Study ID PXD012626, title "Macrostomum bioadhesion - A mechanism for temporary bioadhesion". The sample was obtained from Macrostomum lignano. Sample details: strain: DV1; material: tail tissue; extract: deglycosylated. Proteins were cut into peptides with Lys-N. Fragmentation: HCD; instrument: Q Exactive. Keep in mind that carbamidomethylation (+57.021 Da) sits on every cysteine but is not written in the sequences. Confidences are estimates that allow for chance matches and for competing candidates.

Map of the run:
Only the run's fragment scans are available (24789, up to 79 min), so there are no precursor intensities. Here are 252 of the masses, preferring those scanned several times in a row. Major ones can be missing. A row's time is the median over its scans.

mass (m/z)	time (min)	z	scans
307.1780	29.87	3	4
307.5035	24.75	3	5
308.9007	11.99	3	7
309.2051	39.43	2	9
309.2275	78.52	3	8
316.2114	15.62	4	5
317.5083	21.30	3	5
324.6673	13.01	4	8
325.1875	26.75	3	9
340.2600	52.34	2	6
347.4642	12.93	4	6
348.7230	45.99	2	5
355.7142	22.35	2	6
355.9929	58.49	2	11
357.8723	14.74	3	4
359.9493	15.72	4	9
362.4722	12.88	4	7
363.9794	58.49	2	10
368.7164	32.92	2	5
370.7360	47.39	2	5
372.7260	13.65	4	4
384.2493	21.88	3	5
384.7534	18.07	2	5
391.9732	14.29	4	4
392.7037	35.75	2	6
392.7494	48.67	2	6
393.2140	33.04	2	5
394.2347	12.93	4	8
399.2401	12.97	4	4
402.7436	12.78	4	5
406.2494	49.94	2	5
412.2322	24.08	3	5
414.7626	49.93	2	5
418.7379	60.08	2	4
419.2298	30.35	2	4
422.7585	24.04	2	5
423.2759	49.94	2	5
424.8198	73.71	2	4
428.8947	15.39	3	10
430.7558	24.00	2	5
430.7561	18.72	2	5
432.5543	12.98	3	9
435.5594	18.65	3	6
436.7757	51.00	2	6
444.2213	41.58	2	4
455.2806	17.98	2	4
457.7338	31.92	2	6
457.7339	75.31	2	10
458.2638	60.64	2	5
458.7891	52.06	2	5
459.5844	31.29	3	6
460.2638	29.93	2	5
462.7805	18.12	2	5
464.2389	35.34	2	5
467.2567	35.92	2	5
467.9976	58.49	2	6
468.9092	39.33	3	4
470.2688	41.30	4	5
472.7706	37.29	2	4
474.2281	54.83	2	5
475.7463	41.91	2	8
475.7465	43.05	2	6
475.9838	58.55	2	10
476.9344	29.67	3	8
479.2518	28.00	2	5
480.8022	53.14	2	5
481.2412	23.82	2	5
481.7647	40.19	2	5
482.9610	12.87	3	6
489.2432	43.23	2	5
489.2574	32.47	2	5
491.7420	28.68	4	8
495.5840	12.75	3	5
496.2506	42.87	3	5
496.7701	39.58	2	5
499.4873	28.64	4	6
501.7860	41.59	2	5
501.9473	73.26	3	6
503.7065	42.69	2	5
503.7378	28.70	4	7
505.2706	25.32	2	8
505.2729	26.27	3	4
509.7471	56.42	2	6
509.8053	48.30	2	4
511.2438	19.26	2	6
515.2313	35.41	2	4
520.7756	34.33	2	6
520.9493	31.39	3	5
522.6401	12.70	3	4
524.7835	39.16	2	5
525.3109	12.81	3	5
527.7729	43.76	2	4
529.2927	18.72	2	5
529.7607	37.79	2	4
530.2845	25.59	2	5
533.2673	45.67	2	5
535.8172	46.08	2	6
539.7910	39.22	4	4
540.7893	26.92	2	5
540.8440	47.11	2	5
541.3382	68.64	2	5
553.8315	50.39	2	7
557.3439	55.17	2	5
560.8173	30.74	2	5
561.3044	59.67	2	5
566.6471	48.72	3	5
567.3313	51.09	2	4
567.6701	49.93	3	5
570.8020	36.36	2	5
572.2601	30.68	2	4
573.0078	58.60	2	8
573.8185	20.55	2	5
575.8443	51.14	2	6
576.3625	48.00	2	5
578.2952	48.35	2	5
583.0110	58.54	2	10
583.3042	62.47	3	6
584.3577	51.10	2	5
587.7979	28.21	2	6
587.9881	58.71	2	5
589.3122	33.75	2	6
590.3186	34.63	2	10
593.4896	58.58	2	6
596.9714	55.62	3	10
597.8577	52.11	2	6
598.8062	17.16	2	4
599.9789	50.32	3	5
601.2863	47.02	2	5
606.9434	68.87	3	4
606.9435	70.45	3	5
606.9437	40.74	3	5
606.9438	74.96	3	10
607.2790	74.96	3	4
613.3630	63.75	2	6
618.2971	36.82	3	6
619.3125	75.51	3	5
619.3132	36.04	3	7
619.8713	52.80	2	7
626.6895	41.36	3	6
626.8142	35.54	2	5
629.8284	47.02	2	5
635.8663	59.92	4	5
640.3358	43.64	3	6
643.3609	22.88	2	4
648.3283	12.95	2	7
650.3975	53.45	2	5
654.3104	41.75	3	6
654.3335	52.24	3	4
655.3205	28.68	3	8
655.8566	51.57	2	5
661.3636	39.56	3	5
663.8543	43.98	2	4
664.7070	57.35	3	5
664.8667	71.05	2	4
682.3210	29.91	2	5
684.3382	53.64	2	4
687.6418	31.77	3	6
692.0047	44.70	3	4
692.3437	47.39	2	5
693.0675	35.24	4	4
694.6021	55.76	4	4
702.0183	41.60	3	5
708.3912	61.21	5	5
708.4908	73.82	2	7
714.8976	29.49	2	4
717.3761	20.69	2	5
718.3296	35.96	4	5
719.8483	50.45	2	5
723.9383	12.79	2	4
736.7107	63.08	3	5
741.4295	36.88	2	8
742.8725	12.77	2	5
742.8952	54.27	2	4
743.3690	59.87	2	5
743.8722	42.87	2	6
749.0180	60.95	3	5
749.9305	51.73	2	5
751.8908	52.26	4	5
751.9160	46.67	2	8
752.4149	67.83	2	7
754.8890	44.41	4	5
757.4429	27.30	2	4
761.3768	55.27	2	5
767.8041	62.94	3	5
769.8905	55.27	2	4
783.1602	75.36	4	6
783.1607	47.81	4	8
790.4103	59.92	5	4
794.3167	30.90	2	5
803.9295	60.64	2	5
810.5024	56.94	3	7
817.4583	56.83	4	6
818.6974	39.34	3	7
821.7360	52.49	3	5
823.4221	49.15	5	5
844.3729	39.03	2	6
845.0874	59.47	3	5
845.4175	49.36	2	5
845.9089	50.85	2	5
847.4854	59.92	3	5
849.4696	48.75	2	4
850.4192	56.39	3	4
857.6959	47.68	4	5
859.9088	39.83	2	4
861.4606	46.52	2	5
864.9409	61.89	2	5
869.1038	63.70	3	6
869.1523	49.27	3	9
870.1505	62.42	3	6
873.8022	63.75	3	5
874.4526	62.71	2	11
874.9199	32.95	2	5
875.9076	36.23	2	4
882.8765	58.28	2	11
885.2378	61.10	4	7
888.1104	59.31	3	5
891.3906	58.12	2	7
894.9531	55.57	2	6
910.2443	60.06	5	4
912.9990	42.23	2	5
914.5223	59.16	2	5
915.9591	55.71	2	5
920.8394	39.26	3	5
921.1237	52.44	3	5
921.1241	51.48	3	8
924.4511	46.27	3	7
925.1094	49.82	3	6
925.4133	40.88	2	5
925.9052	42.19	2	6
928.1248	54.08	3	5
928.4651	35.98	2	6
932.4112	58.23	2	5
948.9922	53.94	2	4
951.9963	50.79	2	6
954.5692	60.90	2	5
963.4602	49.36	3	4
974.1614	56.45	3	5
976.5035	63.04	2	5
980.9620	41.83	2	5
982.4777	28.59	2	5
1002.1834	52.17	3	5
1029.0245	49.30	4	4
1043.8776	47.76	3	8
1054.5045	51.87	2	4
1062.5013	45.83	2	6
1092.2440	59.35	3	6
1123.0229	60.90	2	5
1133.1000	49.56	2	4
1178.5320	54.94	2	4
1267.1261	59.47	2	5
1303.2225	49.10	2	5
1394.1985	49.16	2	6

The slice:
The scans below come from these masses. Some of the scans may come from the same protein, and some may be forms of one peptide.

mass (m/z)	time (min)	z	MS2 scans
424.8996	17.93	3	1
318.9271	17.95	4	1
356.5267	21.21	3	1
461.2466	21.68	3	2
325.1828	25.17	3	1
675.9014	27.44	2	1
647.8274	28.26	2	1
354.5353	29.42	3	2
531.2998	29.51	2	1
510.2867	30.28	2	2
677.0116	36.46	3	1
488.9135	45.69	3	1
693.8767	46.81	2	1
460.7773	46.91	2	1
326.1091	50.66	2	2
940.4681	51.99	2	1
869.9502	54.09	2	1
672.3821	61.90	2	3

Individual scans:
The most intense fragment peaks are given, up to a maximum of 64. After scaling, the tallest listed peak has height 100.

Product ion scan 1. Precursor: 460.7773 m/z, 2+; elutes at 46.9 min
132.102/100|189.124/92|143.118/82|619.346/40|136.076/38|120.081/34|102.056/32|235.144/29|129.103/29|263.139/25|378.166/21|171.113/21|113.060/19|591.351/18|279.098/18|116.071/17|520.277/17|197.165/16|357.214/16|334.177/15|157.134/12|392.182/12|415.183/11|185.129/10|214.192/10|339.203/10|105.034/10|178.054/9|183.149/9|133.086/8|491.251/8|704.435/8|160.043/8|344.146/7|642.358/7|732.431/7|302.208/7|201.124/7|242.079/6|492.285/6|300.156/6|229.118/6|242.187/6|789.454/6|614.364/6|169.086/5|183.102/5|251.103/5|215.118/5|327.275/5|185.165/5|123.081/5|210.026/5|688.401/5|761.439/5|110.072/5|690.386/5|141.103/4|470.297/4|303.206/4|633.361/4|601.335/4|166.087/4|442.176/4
Ranking:
- KLDYVLGL (0.99)
Peak annotations: 132.102 [y1 +L], 189.124 [y2 +G], 302.208 [y3 +L], 242.187 [b2 +KL], 357.214 [b3 +D], 520.277 [b4 +Y], 619.346 [b5 +V], 732.431 [b6 +L], 789.454 [b7 +G], 171.113 [y2-18], 339.203 [b3-18], 601.335 [b5-18], 214.192 [a2], 492.285 [a4], 591.351 [a5], 704.435 [a6], 378.166 [int(DYV)], 392.182 [int(LDY)], 491.251 [int(LDYV)], 136.076 [immonium Y]

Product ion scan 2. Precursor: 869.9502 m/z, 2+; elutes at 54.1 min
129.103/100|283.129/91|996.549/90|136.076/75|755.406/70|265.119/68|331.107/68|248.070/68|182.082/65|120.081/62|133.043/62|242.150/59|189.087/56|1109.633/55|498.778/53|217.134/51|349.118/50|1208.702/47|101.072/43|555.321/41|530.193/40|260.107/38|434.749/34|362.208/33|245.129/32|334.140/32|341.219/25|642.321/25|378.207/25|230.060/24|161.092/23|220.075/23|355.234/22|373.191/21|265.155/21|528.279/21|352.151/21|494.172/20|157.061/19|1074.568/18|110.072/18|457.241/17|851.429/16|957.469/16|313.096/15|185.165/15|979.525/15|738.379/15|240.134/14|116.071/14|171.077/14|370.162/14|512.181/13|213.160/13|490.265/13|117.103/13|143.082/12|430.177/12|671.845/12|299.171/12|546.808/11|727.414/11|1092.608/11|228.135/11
Ranking:
- KQAEANLLQLVCSTY selected as M+1 (0.99)
Peak annotations: 182.082 [y1 +Y], 283.129 [y2 +T], 370.162 [y3 +S], 530.193 [y4 +C], 457.241 [b4], 528.279 [b5 +A], 642.321 [b6 +N], 755.406 [b7 +L], 378.207 [b7^2+], 434.749 [b8^2+ +L], 996.549 [b9 +Q], 498.778 [b9^2+], 1109.633 [b10 +L], 555.321 [b10^2+], 1208.702 [b11 +V], 265.119 [y2-18], 352.151 [y3-18], 512.181 [y4-18], 240.134 [b2-17], 738.379 [b7-17], 979.525 [b9-17], 490.265 [b9-17^2+], 1092.608 [b10-17], 546.808 [b10-17^2+], 727.414 [a7], 161.092 [int(ST-28)], 171.077 [int(ST-18)], 185.165 [int(LV-28)], 189.087 [int(ST)], 213.160 [int(LV)], 220.075 [int(CS-28)], 228.135 [int(NL)], 230.060 [int(CS-18)], 242.150 [int(LQ)], 248.070 [int(CS)], 260.107 [int(VC)], 299.171 [int(ANL)], 331.107 [int(CST-18)], 341.219 [int(NLL)], 349.118 [int(CST)], 355.234 [int(LLQ)], 373.191 [int(LVC)], 101.072 [immonium Q], 133.043 [immonium C(cam)], 136.076 [immonium Y]

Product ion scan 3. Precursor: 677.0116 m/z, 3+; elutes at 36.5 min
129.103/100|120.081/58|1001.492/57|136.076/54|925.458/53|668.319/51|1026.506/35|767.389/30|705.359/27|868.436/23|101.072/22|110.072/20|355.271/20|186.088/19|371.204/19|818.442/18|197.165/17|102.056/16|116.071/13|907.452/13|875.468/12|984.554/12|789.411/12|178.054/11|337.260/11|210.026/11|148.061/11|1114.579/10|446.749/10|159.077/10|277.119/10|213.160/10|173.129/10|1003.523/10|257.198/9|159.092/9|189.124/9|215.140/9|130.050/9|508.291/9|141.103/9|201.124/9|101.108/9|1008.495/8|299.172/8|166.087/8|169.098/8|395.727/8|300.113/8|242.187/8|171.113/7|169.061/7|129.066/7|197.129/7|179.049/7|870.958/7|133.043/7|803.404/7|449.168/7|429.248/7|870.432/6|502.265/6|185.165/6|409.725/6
Ranking:
- KKGDFELGQTGTVCRYLG (0.99)
Peak annotations: 189.124 [y2 +LG], 508.291 [y4 +RY], 668.319 [y5 +C], 767.389 [y6 +V], 868.436 [y7 +T], 925.458 [y8 +G], 1026.506 [y9 +T], 257.198 [b2 +KK], 129.103 [b2^2+], 429.248 [b4 +GD], 705.359 [b6 +FE], 818.442 [b7 +L], 409.725 [b7^2+], 875.468 [b8 +G], 1003.523 [b9 +Q], 502.265 [b9^2+], 171.113 [y2-18], 907.452 [y8-18], 1008.495 [y9-18], 101.108 [a1], 159.077 [int(TG)], 173.129 [int(TV-28)], 186.088 [int(GQ)], 201.124 [int(TV)], 277.119 [int(FE)], 299.172 [int(LGQ)], 449.168 [int(GDFE)], 101.072 [immonium Q], 102.056 [immonium E], 120.081 [immonium F], 133.043 [immonium C(cam)], 136.076 [immonium Y]

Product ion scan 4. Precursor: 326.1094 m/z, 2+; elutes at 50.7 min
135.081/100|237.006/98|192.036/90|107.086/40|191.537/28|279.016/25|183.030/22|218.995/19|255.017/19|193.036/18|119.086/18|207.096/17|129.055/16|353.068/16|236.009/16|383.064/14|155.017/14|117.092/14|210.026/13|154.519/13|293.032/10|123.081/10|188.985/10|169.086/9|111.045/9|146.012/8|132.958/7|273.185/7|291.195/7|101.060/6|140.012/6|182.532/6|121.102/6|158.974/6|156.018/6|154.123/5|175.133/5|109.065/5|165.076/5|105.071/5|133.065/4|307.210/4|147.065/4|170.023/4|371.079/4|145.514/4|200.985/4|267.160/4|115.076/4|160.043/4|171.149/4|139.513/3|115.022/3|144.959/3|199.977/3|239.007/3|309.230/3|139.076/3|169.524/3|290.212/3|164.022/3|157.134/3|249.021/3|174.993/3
Ranking: unknown

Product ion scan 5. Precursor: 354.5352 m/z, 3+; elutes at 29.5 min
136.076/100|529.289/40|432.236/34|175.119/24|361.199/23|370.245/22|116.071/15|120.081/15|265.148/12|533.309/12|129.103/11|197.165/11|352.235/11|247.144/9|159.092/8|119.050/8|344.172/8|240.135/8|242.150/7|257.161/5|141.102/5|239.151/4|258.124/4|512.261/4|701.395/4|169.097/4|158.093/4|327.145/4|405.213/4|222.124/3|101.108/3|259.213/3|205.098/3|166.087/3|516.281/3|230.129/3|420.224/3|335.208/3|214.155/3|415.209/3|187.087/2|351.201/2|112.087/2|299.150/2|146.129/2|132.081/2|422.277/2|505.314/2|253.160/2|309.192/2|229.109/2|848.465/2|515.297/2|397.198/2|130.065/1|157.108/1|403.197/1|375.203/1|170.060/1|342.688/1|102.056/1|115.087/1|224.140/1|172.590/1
Ranking:
- KQLYPAWR (0.99)
Peak annotations: 175.119 [y1 +R], 361.199 [y2 +W], 432.236 [y3 +A], 529.289 [y4 +P], 265.148 [y4^2+], 257.161 [b2 +KQ], 370.245 [b3 +L], 533.309 [b4 +Y], 701.395 [b6 +PA], 351.201 [b6^2+], 157.108 [y1-18], 158.093 [y1-17], 344.172 [y2-17], 172.590 [y2-17^2+], 415.209 [y3-17], 512.261 [y4-17], 239.151 [b2-18], 240.135 [b2-17], 352.235 [b3-18], 515.297 [b4-18], 516.281 [b4-17], 342.688 [b6-17^2+], 101.108 [a1], 505.314 [a4], 141.102 [int(PA-28)], 169.097 [int(PA)], 214.155 [int(QL-28)], 230.129 [int(AW-28)], 242.150 [int(QL)], 258.124 [int(AW)], 405.213 [int(QLY)], 112.087 [immonium R-17], 136.076 [immonium Y], 159.092 [immonium W]

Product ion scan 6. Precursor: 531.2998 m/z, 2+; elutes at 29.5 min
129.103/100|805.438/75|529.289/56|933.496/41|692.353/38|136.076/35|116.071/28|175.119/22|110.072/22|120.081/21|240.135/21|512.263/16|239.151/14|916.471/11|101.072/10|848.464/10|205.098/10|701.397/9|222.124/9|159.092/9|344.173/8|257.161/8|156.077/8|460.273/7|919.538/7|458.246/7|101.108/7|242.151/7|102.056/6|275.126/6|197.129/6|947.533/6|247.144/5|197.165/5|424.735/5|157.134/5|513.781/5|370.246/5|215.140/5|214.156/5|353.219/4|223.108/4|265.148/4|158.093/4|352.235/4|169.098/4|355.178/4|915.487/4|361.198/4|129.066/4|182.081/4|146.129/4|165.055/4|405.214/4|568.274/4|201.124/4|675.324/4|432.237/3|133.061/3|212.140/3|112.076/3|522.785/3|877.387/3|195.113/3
The same neutral mass as scan 5, at another charge and at about the same time. Shared peaks include that scan's b2, b3, b6, y1, y2, y3, y4 and y4^2+.
Ranking:
- KQLYPAWR (0.99)
Peak annotations: 175.119 [y1 +R], 361.198 [y2 +W], 432.237 [y3 +A], 529.289 [y4 +P], 265.148 [y4^2+], 692.353 [y5 +Y], 805.438 [y6 +L], 933.496 [y7 +Q], 257.161 [b2 +KQ], 370.246 [b3 +L], 701.397 [b6 +YPA], 158.093 [y1-17], 344.173 [y2-17], 512.263 [y4-17], 675.324 [y5-17], 916.471 [y7-17], 239.151 [b2-18], 240.135 [b2-17], 352.235 [b3-18], 353.219 [b3-17], 101.108 [a1], 522.785 [parent-17^2+], 169.098 [int(PA)], 214.156 [int(QL-28)], 242.151 [int(QL)], 355.178 [int(PAW)], 405.214 [int(QLY)], 101.072 [immonium Q], 136.076 [immonium Y], 159.092 [immonium W]

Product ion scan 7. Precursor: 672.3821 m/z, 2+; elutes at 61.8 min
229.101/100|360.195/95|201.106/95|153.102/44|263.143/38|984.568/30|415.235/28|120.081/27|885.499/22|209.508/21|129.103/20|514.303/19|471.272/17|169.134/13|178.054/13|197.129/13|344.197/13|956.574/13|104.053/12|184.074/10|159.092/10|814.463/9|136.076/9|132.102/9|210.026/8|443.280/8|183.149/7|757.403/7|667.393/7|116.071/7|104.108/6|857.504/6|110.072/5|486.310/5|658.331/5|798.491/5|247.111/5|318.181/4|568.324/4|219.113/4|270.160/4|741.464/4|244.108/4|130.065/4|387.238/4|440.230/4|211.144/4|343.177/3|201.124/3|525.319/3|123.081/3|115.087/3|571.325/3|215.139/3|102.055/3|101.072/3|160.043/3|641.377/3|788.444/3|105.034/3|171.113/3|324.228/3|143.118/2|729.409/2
Ranking:
- KVGWPVFAVPMI (0.99)
Peak annotations: 132.102 [y1 +I], 263.143 [y2 +M], 360.195 [y3 +P], 471.272 [b4], 568.324 [b5 +P], 667.393 [b6 +V], 814.463 [b7 +F], 885.499 [b8 +A], 984.568 [b9 +V], 211.144 [b2-17], 443.280 [a4], 857.504 [a8], 956.574 [a9], 318.181 [int(VFA)], 343.177 [int(VGW)], 344.197 [int(PVF)], 415.235 [int(PVFA)], 440.230 [int(VGWP)], 514.303 [int(PVFAV)], 104.053 [immonium M], 120.081 [immonium F], 159.092 [immonium W]

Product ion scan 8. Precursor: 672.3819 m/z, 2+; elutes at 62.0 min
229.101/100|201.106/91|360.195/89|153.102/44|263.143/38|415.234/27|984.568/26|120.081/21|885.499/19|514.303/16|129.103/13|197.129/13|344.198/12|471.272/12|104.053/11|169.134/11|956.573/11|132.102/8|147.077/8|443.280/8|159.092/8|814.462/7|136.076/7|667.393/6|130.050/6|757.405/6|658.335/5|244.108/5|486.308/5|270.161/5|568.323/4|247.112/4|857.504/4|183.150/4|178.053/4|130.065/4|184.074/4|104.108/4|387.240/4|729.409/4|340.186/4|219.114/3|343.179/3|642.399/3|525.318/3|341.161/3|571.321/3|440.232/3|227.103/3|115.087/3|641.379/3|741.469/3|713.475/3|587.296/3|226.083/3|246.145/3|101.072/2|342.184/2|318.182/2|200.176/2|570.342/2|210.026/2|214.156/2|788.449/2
Same precursor as scan 7 and at about the same time. Recurring here: scan 7's b5, b6, b7, b8, b9, y1, y2 and y3.
Ranking:
- KVGWPVFAVPMI (0.99)
Peak annotations: 132.102 [y1 +I], 263.143 [y2 +M], 360.195 [y3 +P], 471.272 [b4], 568.323 [b5 +P], 667.393 [b6 +V], 814.462 [b7 +F], 885.499 [b8 +A], 984.568 [b9 +V], 342.184 [y3-18], 200.176 [a2], 443.280 [a4], 857.504 [a8], 956.573 [a9], 318.182 [int(VFA)], 341.161 [int(GWP)], 343.179 [int(VGW)], 344.198 [int(PVF)], 415.234 [int(PVFA)], 440.232 [int(VGWP)], 514.303 [int(PVFAV)], 104.053 [immonium M], 120.081 [immonium F], 159.092 [immonium W]

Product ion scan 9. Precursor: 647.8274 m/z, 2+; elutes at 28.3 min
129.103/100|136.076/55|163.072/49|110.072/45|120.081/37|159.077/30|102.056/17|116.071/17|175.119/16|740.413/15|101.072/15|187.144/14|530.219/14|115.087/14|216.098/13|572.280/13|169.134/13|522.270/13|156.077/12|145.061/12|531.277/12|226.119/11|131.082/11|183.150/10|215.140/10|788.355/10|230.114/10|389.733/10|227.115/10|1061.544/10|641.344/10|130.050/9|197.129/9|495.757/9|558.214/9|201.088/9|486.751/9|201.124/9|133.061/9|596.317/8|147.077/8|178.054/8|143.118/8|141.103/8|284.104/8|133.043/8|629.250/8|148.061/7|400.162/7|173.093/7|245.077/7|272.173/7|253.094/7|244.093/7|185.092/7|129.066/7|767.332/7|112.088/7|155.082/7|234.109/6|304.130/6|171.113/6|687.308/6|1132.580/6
Ranking:
- KIDHFVYSAASG (0.90)
Peak annotations: 163.072 [y2 +SG], 234.109 [y3 +A], 641.344 [b5], 740.413 [b6 +V], 495.757 [b8^2+ +YS], 1061.544 [b9 +A], 531.277 [b9^2+], 1132.580 [b10 +A], 145.061 [y2-18], 216.098 [y3-18], 486.751 [b8-18^2+], 522.270 [b9-18^2+], 230.114 [int(SAA)], 400.162 [int(DHF)], 110.072 [immonium H], 120.081 [immonium F], 136.076 [immonium Y]

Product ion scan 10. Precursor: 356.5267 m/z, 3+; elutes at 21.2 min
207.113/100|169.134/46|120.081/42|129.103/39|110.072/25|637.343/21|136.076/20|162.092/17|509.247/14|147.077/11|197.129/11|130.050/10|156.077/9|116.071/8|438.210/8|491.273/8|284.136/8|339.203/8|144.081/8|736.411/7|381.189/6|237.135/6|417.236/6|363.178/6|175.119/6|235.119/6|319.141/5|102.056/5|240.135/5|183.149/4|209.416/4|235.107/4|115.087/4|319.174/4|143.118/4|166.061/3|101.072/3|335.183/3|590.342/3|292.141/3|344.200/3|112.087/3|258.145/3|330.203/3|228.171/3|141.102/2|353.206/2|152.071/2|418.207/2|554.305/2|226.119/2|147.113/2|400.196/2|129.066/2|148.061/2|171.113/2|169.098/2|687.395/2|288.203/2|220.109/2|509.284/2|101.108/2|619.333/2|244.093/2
Ranking: no reliable match

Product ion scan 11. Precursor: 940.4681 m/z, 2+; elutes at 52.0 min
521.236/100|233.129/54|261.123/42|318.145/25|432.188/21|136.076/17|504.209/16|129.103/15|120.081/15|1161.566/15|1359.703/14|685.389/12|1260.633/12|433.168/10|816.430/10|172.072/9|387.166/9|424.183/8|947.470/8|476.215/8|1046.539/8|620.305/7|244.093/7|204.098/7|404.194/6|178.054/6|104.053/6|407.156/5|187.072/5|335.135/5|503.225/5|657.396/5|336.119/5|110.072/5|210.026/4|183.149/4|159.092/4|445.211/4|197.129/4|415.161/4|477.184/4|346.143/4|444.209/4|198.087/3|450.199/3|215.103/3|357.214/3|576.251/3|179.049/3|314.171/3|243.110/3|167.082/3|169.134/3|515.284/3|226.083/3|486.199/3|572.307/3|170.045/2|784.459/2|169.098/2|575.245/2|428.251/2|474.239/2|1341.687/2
Ranking:
- KLN(deam)ASGIMMVDVVPYGNA (0.95)
Peak annotations: 204.098 [y2 +NA], 424.183 [y4 +YG], 521.236 [y5 +P], 620.305 [y6 +V], 357.214 [b3 +KLN(deam)], 428.251 [b4 +A], 515.284 [b5 +S], 572.307 [b6 +G], 685.389 [b7 +I], 816.430 [b8 +M], 947.470 [b9 +M], 474.239 [b9^2+], 1046.539 [b10 +V], 1161.566 [b11 +D], 1260.633 [b12 +V], 1359.703 [b13 +V], 187.072 [y2-17], 243.110 [y3-18], 244.093 [y3-17], 407.156 [y4-17], 504.209 [y5-17], 1341.687 [b13-18], 657.396 [a7], 169.134 [int(VP-28)], 172.072 [int(GN)], 197.129 [int(VP)], 215.103 [int(VD)], 233.129 [int(PY-28)], 261.123 [int(PY)], 314.171 [int(VDV)], 318.145 [int(PYG)], 335.135 [int(YGN)], 346.143 [int(MVD)], 432.188 [int(PYGN)], 445.211 [int(MVDV)], 477.184 [int(MMVD)], 104.053 [immonium M], 136.076 [immonium Y]

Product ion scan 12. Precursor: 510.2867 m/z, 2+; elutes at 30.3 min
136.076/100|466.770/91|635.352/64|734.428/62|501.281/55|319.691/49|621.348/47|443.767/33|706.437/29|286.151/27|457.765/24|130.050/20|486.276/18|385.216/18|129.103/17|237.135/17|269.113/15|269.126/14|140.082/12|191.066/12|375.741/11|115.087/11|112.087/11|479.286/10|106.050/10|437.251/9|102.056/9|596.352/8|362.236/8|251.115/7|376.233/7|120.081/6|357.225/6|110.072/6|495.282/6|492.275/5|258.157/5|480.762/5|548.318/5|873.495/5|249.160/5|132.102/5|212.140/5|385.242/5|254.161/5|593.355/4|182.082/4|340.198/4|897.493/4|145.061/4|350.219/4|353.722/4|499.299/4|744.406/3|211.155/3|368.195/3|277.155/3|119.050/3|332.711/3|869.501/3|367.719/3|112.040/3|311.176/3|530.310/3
Ranking:
- (ac)-SRVPRIYS (0.99)
Peak annotations: 106.050 [y1 +S], 269.113 [y2 +Y], 635.352 [y5 +PRI], 734.428 [y6 +V], 130.050 [b1 +(ac)-S], 286.151 [b2 +R], 385.216 [b3 +V], 319.691 [b5^2+ +PR], 376.233 [b6^2+ +I], 457.765 [b7^2+ +Y], 873.495 [y7-17], 437.251 [y7-17^2+], 269.126 [b2-17], 368.195 [b3-17], 621.348 [b5-17], 311.176 [b5-17^2+], 897.493 [b7-17], 102.056 [a1], 258.157 [a2], 357.225 [a3], 501.281 [parent-18^2+], 249.160 [int(IY-28)], 254.161 [int(PR)], 277.155 [int(IY)], 530.310 [int(PRIY)], 112.087 [immonium R-17], 136.076 [immonium Y]

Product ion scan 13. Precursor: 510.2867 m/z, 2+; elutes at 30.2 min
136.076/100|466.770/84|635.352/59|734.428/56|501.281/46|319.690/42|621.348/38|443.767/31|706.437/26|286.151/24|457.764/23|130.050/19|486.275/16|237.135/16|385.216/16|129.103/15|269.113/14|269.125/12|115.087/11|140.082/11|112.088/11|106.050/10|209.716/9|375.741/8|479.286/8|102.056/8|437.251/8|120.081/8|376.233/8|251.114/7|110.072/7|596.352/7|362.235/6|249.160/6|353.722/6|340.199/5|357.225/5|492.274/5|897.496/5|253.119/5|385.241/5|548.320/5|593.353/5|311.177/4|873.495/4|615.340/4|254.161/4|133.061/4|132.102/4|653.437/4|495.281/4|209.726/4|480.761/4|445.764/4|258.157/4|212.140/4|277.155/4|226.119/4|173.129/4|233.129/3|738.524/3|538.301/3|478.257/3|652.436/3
Same precursor as scan 12 and at about the same time. The peaks in common include that scan's b2, b3, b5^2+, b6^2+, b7^2+, y1, y2 and y5.
Ranking:
- (ac)-SRVPRIYS (0.99)
Peak annotations: 106.050 [y1 +S], 269.113 [y2 +Y], 538.301 [y4 +RI], 635.352 [y5 +P], 445.764 [y7^2+ +RV], 130.050 [b1 +(ac)-S], 286.151 [b2 +R], 385.216 [b3 +V], 319.690 [b5^2+ +PR], 376.233 [b6^2+ +I], 457.764 [b7^2+ +Y], 873.495 [y7-17], 437.251 [y7-17^2+], 269.125 [b2-17], 233.129 [b4-17^2+], 621.348 [b5-17], 311.177 [b5-17^2+], 897.496 [b7-17], 102.056 [a1], 258.157 [a2], 357.225 [a3], 501.281 [parent-18^2+], 249.160 [int(IY-28)], 254.161 [int(PR)], 277.155 [int(IY)], 112.088 [immonium R-17], 136.076 [immonium Y]

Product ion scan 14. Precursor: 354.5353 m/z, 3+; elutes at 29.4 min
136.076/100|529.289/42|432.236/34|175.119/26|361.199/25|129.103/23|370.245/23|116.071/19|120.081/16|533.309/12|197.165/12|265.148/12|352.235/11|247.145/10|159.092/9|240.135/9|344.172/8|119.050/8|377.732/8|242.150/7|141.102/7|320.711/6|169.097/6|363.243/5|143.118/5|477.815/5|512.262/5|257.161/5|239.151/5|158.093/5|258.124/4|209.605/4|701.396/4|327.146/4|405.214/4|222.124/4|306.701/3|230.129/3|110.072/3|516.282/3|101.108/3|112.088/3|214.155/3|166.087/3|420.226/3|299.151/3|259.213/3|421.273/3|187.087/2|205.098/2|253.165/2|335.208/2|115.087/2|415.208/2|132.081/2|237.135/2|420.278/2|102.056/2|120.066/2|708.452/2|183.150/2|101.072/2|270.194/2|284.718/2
The same precursor as scan 5 and at about the same time. Shared peaks include that scan's b3, b4, b6, y1, y2, y3, y4 and y4^2+.
Ranking:
- KQLYPAWR (0.99)
Peak annotations: 175.119 [y1 +R], 361.199 [y2 +W], 432.236 [y3 +A], 529.289 [y4 +P], 265.148 [y4^2+], 257.161 [b2 +KQ], 370.245 [b3 +L], 533.309 [b4 +Y], 701.396 [b6 +PA], 158.093 [y1-17], 344.172 [y2-17], 415.208 [y3-17], 512.262 [y4-17], 239.151 [b2-18], 240.135 [b2-17], 352.235 [b3-18], 516.282 [b4-17], 101.108 [a1], 141.102 [int(PA-28)], 169.097 [int(PA)], 214.155 [int(QL-28)], 230.129 [int(AW-28)], 242.150 [int(QL)], 258.124 [int(AW)], 405.214 [int(QLY)], 101.072 [immonium Q], 112.088 [immonium R-17], 136.076 [immonium Y], 159.092 [immonium W]

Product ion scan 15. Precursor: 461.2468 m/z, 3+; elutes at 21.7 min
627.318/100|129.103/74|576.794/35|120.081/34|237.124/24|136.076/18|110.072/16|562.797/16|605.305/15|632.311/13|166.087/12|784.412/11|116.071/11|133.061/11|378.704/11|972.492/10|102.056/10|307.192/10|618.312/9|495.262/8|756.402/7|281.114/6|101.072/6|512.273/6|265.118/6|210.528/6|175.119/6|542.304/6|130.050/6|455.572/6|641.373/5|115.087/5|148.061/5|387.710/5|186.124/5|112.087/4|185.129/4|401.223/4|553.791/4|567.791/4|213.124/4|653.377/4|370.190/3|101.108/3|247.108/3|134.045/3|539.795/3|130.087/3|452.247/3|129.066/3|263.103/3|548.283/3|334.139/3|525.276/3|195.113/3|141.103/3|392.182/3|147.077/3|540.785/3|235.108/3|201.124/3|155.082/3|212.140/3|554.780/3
Ranking:
- KTYSTPRRPFE (0.99)
Peak annotations: 148.061 [y1 +E], 392.182 [y3 +PF], 548.283 [y4 +R], 401.223 [y6^2+ +PR], 495.262 [y8^2+ +ST], 576.794 [y9^2+ +Y], 627.318 [y10^2+ +T], 130.050 [y1-18], 784.412 [y6-17], 972.492 [y8-17], 567.791 [y9-18^2+], 618.312 [y10-18^2+], 212.140 [b2-18], 213.124 [b2-17], 101.108 [a1], 455.572 [parent-17^3+], 237.124 [int(TY-28)], 247.108 [int(TY-18)], 265.118 [int(TY)], 102.056 [immonium E], 112.087 [immonium R-17], 120.081 [immonium F], 136.076 [immonium Y]

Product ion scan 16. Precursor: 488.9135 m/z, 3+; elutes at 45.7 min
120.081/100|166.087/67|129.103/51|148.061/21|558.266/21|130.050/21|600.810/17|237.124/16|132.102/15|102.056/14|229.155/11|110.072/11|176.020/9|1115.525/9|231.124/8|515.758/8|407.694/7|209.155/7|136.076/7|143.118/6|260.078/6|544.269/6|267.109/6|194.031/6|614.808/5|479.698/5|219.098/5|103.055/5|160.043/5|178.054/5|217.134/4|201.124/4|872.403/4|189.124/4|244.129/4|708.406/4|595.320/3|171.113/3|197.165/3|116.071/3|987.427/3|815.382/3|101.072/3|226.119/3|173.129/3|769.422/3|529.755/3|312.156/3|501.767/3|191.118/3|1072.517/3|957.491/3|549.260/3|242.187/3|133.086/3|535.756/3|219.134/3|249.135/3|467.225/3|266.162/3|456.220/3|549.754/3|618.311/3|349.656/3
Ranking:
- KDGGGERNPFGIAF (0.99)
Peak annotations: 166.087 [y1 +F], 237.124 [y2 +A], 244.129 [b2 +KD], 407.694 [b8^2+], 456.220 [b9^2+ +P], 529.755 [b10^2+ +F], 1115.525 [b11 +G], 558.266 [b11^2+], 614.808 [b12^2+ +I], 226.119 [b2-18], 549.260 [b11-18^2+], 549.754 [b11-17^2+], 143.118 [int(GI-28)], 171.113 [int(GI)], 102.056 [immonium E], 120.081 [immonium F]

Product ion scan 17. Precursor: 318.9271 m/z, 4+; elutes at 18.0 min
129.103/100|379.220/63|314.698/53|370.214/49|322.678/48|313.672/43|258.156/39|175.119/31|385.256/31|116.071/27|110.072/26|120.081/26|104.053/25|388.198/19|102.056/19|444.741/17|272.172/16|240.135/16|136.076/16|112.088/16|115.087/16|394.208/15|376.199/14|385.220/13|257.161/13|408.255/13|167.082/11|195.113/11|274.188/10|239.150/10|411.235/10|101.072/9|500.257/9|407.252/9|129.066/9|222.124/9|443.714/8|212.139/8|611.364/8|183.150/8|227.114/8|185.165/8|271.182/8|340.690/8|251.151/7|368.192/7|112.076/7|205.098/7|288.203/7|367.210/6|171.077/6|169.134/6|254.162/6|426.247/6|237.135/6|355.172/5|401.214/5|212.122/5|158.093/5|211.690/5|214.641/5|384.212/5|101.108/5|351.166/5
Ranking:
- KQQMESRPRL (0.99)
Peak annotations: 288.203 [y2 +RL], 385.256 [y3 +P], 271.182 [y4^2+ +R], 314.698 [y5^2+ +S], 379.220 [y6^2+ +E], 444.741 [y7^2+ +M], 257.161 [b2 +KQ], 385.220 [b3 +Q], 611.364 [y5-17], 370.214 [y6-18^2+], 500.257 [y8-17^2+], 239.150 [b2-18], 240.135 [b2-17], 367.210 [b3-18], 368.192 [b3-17], 101.108 [a1], 101.072 [immonium Q], 102.056 [immonium E], 104.053 [immonium M], 112.088 [immonium R-17]

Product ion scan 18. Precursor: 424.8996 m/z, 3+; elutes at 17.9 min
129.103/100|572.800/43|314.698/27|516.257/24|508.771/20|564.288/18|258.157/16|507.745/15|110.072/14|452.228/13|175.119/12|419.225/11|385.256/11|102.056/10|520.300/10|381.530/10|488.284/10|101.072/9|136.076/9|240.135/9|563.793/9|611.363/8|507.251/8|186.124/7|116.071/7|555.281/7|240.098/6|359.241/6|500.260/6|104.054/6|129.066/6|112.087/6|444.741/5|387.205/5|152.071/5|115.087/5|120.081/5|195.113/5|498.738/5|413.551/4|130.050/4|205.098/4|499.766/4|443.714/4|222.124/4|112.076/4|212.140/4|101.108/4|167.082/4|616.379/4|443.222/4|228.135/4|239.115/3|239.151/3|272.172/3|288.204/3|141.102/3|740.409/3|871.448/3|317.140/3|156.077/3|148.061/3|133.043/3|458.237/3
Same neutral mass as scan 17, at another charge and at about the same time. Recurring here: that scan's y2, y3, y5^2+ and y7^2+.
Ranking:
- KQQMESRPRL (0.99)
Peak annotations: 288.204 [y2 +RL], 385.256 [y3 +P], 314.698 [y5^2+ +SR], 444.741 [y7^2+ +ME], 508.771 [y8^2+ +Q], 572.800 [y9^2+ +Q], 516.257 [b4], 611.363 [y5-17], 740.409 [y6-17], 871.448 [y7-17], 499.766 [y8-18^2+], 500.260 [y8-17^2+], 563.793 [y9-18^2+], 564.288 [y9-17^2+], 239.151 [b2-18], 240.135 [b2-17], 101.108 [a1], 419.225 [parent-17^3+], 101.072 [immonium Q], 102.056 [immonium E], 104.054 [immonium M], 112.087 [immonium R-17]

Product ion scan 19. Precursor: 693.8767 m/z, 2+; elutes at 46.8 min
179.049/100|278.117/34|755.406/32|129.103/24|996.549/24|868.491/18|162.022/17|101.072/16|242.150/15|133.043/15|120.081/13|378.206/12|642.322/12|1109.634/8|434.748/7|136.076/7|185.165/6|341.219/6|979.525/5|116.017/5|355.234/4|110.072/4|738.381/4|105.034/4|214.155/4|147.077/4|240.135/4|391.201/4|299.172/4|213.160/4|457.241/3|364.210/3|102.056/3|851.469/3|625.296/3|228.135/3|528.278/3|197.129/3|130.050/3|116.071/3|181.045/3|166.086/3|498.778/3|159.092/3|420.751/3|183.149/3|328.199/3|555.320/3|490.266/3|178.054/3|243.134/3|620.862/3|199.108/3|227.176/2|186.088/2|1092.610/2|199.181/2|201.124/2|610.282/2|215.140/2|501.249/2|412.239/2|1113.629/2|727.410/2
Ranking:
- KQAEANLLQLVC (0.99)
Peak annotations: 179.049 [y1 +C], 278.117 [y2 +V], 391.201 [y3 +L], 328.199 [b3 +KQA], 457.241 [b4 +E], 528.278 [b5 +A], 642.322 [b6 +N], 755.406 [b7 +L], 378.206 [b7^2+], 868.491 [b8 +L], 434.748 [b8^2+], 996.549 [b9 +Q], 498.778 [b9^2+], 1109.634 [b10 +L], 555.320 [b10^2+], 501.249 [y4-18], 240.135 [b2-17], 625.296 [b6-17], 738.381 [b7-17], 851.469 [b8-17], 979.525 [b9-17], 490.266 [b9-17^2+], 1092.610 [b10-17], 727.410 [a7], 185.165 [int(LV-28)], 186.088 [int(AN)], 199.181 [int(LL-28)], 213.160 [int(LV)], 214.155 [int(LQ-28)], 227.176 [int(LL)], 228.135 [int(NL)], 242.150 [int(LQ)], 299.172 [int(ANL)], 341.219 [int(NLL)], 355.234 [int(LLQ)], 101.072 [immonium Q], 102.056 [immonium E], 133.043 [immonium C(cam)]

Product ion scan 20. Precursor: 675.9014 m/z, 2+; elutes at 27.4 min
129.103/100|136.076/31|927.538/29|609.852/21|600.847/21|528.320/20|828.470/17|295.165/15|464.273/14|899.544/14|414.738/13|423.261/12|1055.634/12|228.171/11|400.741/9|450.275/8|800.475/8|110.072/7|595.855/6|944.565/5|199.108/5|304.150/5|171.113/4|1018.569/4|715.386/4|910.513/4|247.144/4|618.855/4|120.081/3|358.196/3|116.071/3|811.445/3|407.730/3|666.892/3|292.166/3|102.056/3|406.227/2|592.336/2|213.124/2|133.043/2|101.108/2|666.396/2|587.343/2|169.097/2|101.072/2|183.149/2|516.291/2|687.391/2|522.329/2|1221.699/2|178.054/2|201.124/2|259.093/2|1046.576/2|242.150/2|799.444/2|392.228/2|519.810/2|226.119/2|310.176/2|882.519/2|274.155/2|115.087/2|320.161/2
Ranking: unknown

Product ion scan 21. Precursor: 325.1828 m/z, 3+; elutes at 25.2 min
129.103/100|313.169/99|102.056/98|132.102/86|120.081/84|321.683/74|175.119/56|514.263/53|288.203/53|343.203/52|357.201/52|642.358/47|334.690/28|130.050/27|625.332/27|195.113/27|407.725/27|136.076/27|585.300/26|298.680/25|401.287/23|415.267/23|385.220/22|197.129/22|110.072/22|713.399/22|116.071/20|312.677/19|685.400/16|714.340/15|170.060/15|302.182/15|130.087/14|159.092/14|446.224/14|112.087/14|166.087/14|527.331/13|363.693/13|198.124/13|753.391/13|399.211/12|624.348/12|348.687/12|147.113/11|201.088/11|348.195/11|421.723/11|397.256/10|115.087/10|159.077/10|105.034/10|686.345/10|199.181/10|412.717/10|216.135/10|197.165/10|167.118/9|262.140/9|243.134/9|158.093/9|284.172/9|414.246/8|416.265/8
Ranking:
- KERLDAEL (0.99)
Peak annotations: 132.102 [y1 +L], 414.246 [b3 +KER], 527.331 [b4 +L], 642.358 [b5 +D], 321.683 [b5^2+], 713.399 [b6 +A], 357.201 [b6^2+], 421.723 [b7^2+ +E], 243.134 [y2-18], 624.348 [b5-18], 625.332 [b5-17], 312.677 [b5-18^2+], 313.169 [b5-17^2+], 348.195 [b6-18^2+], 348.687 [b6-17^2+], 412.717 [b7-18^2+], 685.400 [a6], 385.220 [int(RLD)], 514.263 [int(ERLD)], 102.056 [immonium E], 112.087 [immonium R-17]

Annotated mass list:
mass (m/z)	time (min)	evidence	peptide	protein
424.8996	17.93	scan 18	KQQMESRPRL	Uncharacterized protein (A0A267EMJ6)
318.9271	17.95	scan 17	KQQMESRPRL	Uncharacterized protein (A0A267EMJ6)
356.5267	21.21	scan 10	unlabelled	-
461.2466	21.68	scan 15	KTYSTPRRPFE	Small ribosomal subunit protein uS4 (A0A1I8HPE0)
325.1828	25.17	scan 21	KERLDAEL	Small ribosomal subunit protein uS4 (A0A1I8HPE0)
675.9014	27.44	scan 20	unlabelled	-
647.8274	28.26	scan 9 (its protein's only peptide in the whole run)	KIDHFVYSAASG	Lysosomal Pro-X carboxypeptidase (A0A1I8GD54) (rests on one peptide)
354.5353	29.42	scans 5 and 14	KQLYPAWR	Uncharacterized protein (A0A267F2H9)
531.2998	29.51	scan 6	KQLYPAWR	Uncharacterized protein (A0A267F2H9)
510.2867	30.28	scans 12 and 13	(ac)-SRVPRIYS	Small ribosomal subunit protein uS4 (A0A1I8HPE0)
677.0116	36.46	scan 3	KKGDFELGQTGTVCRYLG	Uncharacterized protein (A0A267EMJ6)
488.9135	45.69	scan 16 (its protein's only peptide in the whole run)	KDGGGERNPFGIAF	Post-SET domain-containing protein (A0A1I8J932) (rests on one peptide)
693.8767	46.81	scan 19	KQAEANLLQLVC	Uncharacterized protein (A0A267F2H9)
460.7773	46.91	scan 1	KLDYVLGL	Small ribosomal subunit protein uS4 (A0A1I8HPE0)
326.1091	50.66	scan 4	unlabelled	-
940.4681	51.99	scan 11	KLN(deam)ASGIMMVDVVPYGNA	Uncharacterized protein (A0A267F2H9)
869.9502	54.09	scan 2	KQAEANLLQLVCSTY selected as M+1	Uncharacterized protein (A0A267F2H9)
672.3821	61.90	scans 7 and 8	KVGWPVFAVPMI	Uncharacterized protein (A0A267EMJ6)

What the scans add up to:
- Scans 1, 12, 13, 15 and 21: 4 peptides of Small ribosomal subunit protein uS4 (A0A1I8HPE0). These scans cover residues 2-28 and 92-99 of its 946 residues.
- Scans 2, 5, 6, 11, 14 and 19: 4 peptides of Uncharacterized protein (BOX15_Mlig022516g2, A0A267F2H9). These scans cover residues 88-113 and 232-246 of its 264 residues.
- Scans 3, 7, 8, 17 and 18: 3 peptides of Uncharacterized protein (BOX15_Mlig019163g3, A0A267EMJ6). These scans cover residues 51-80 and 210-219 of its 237 residues.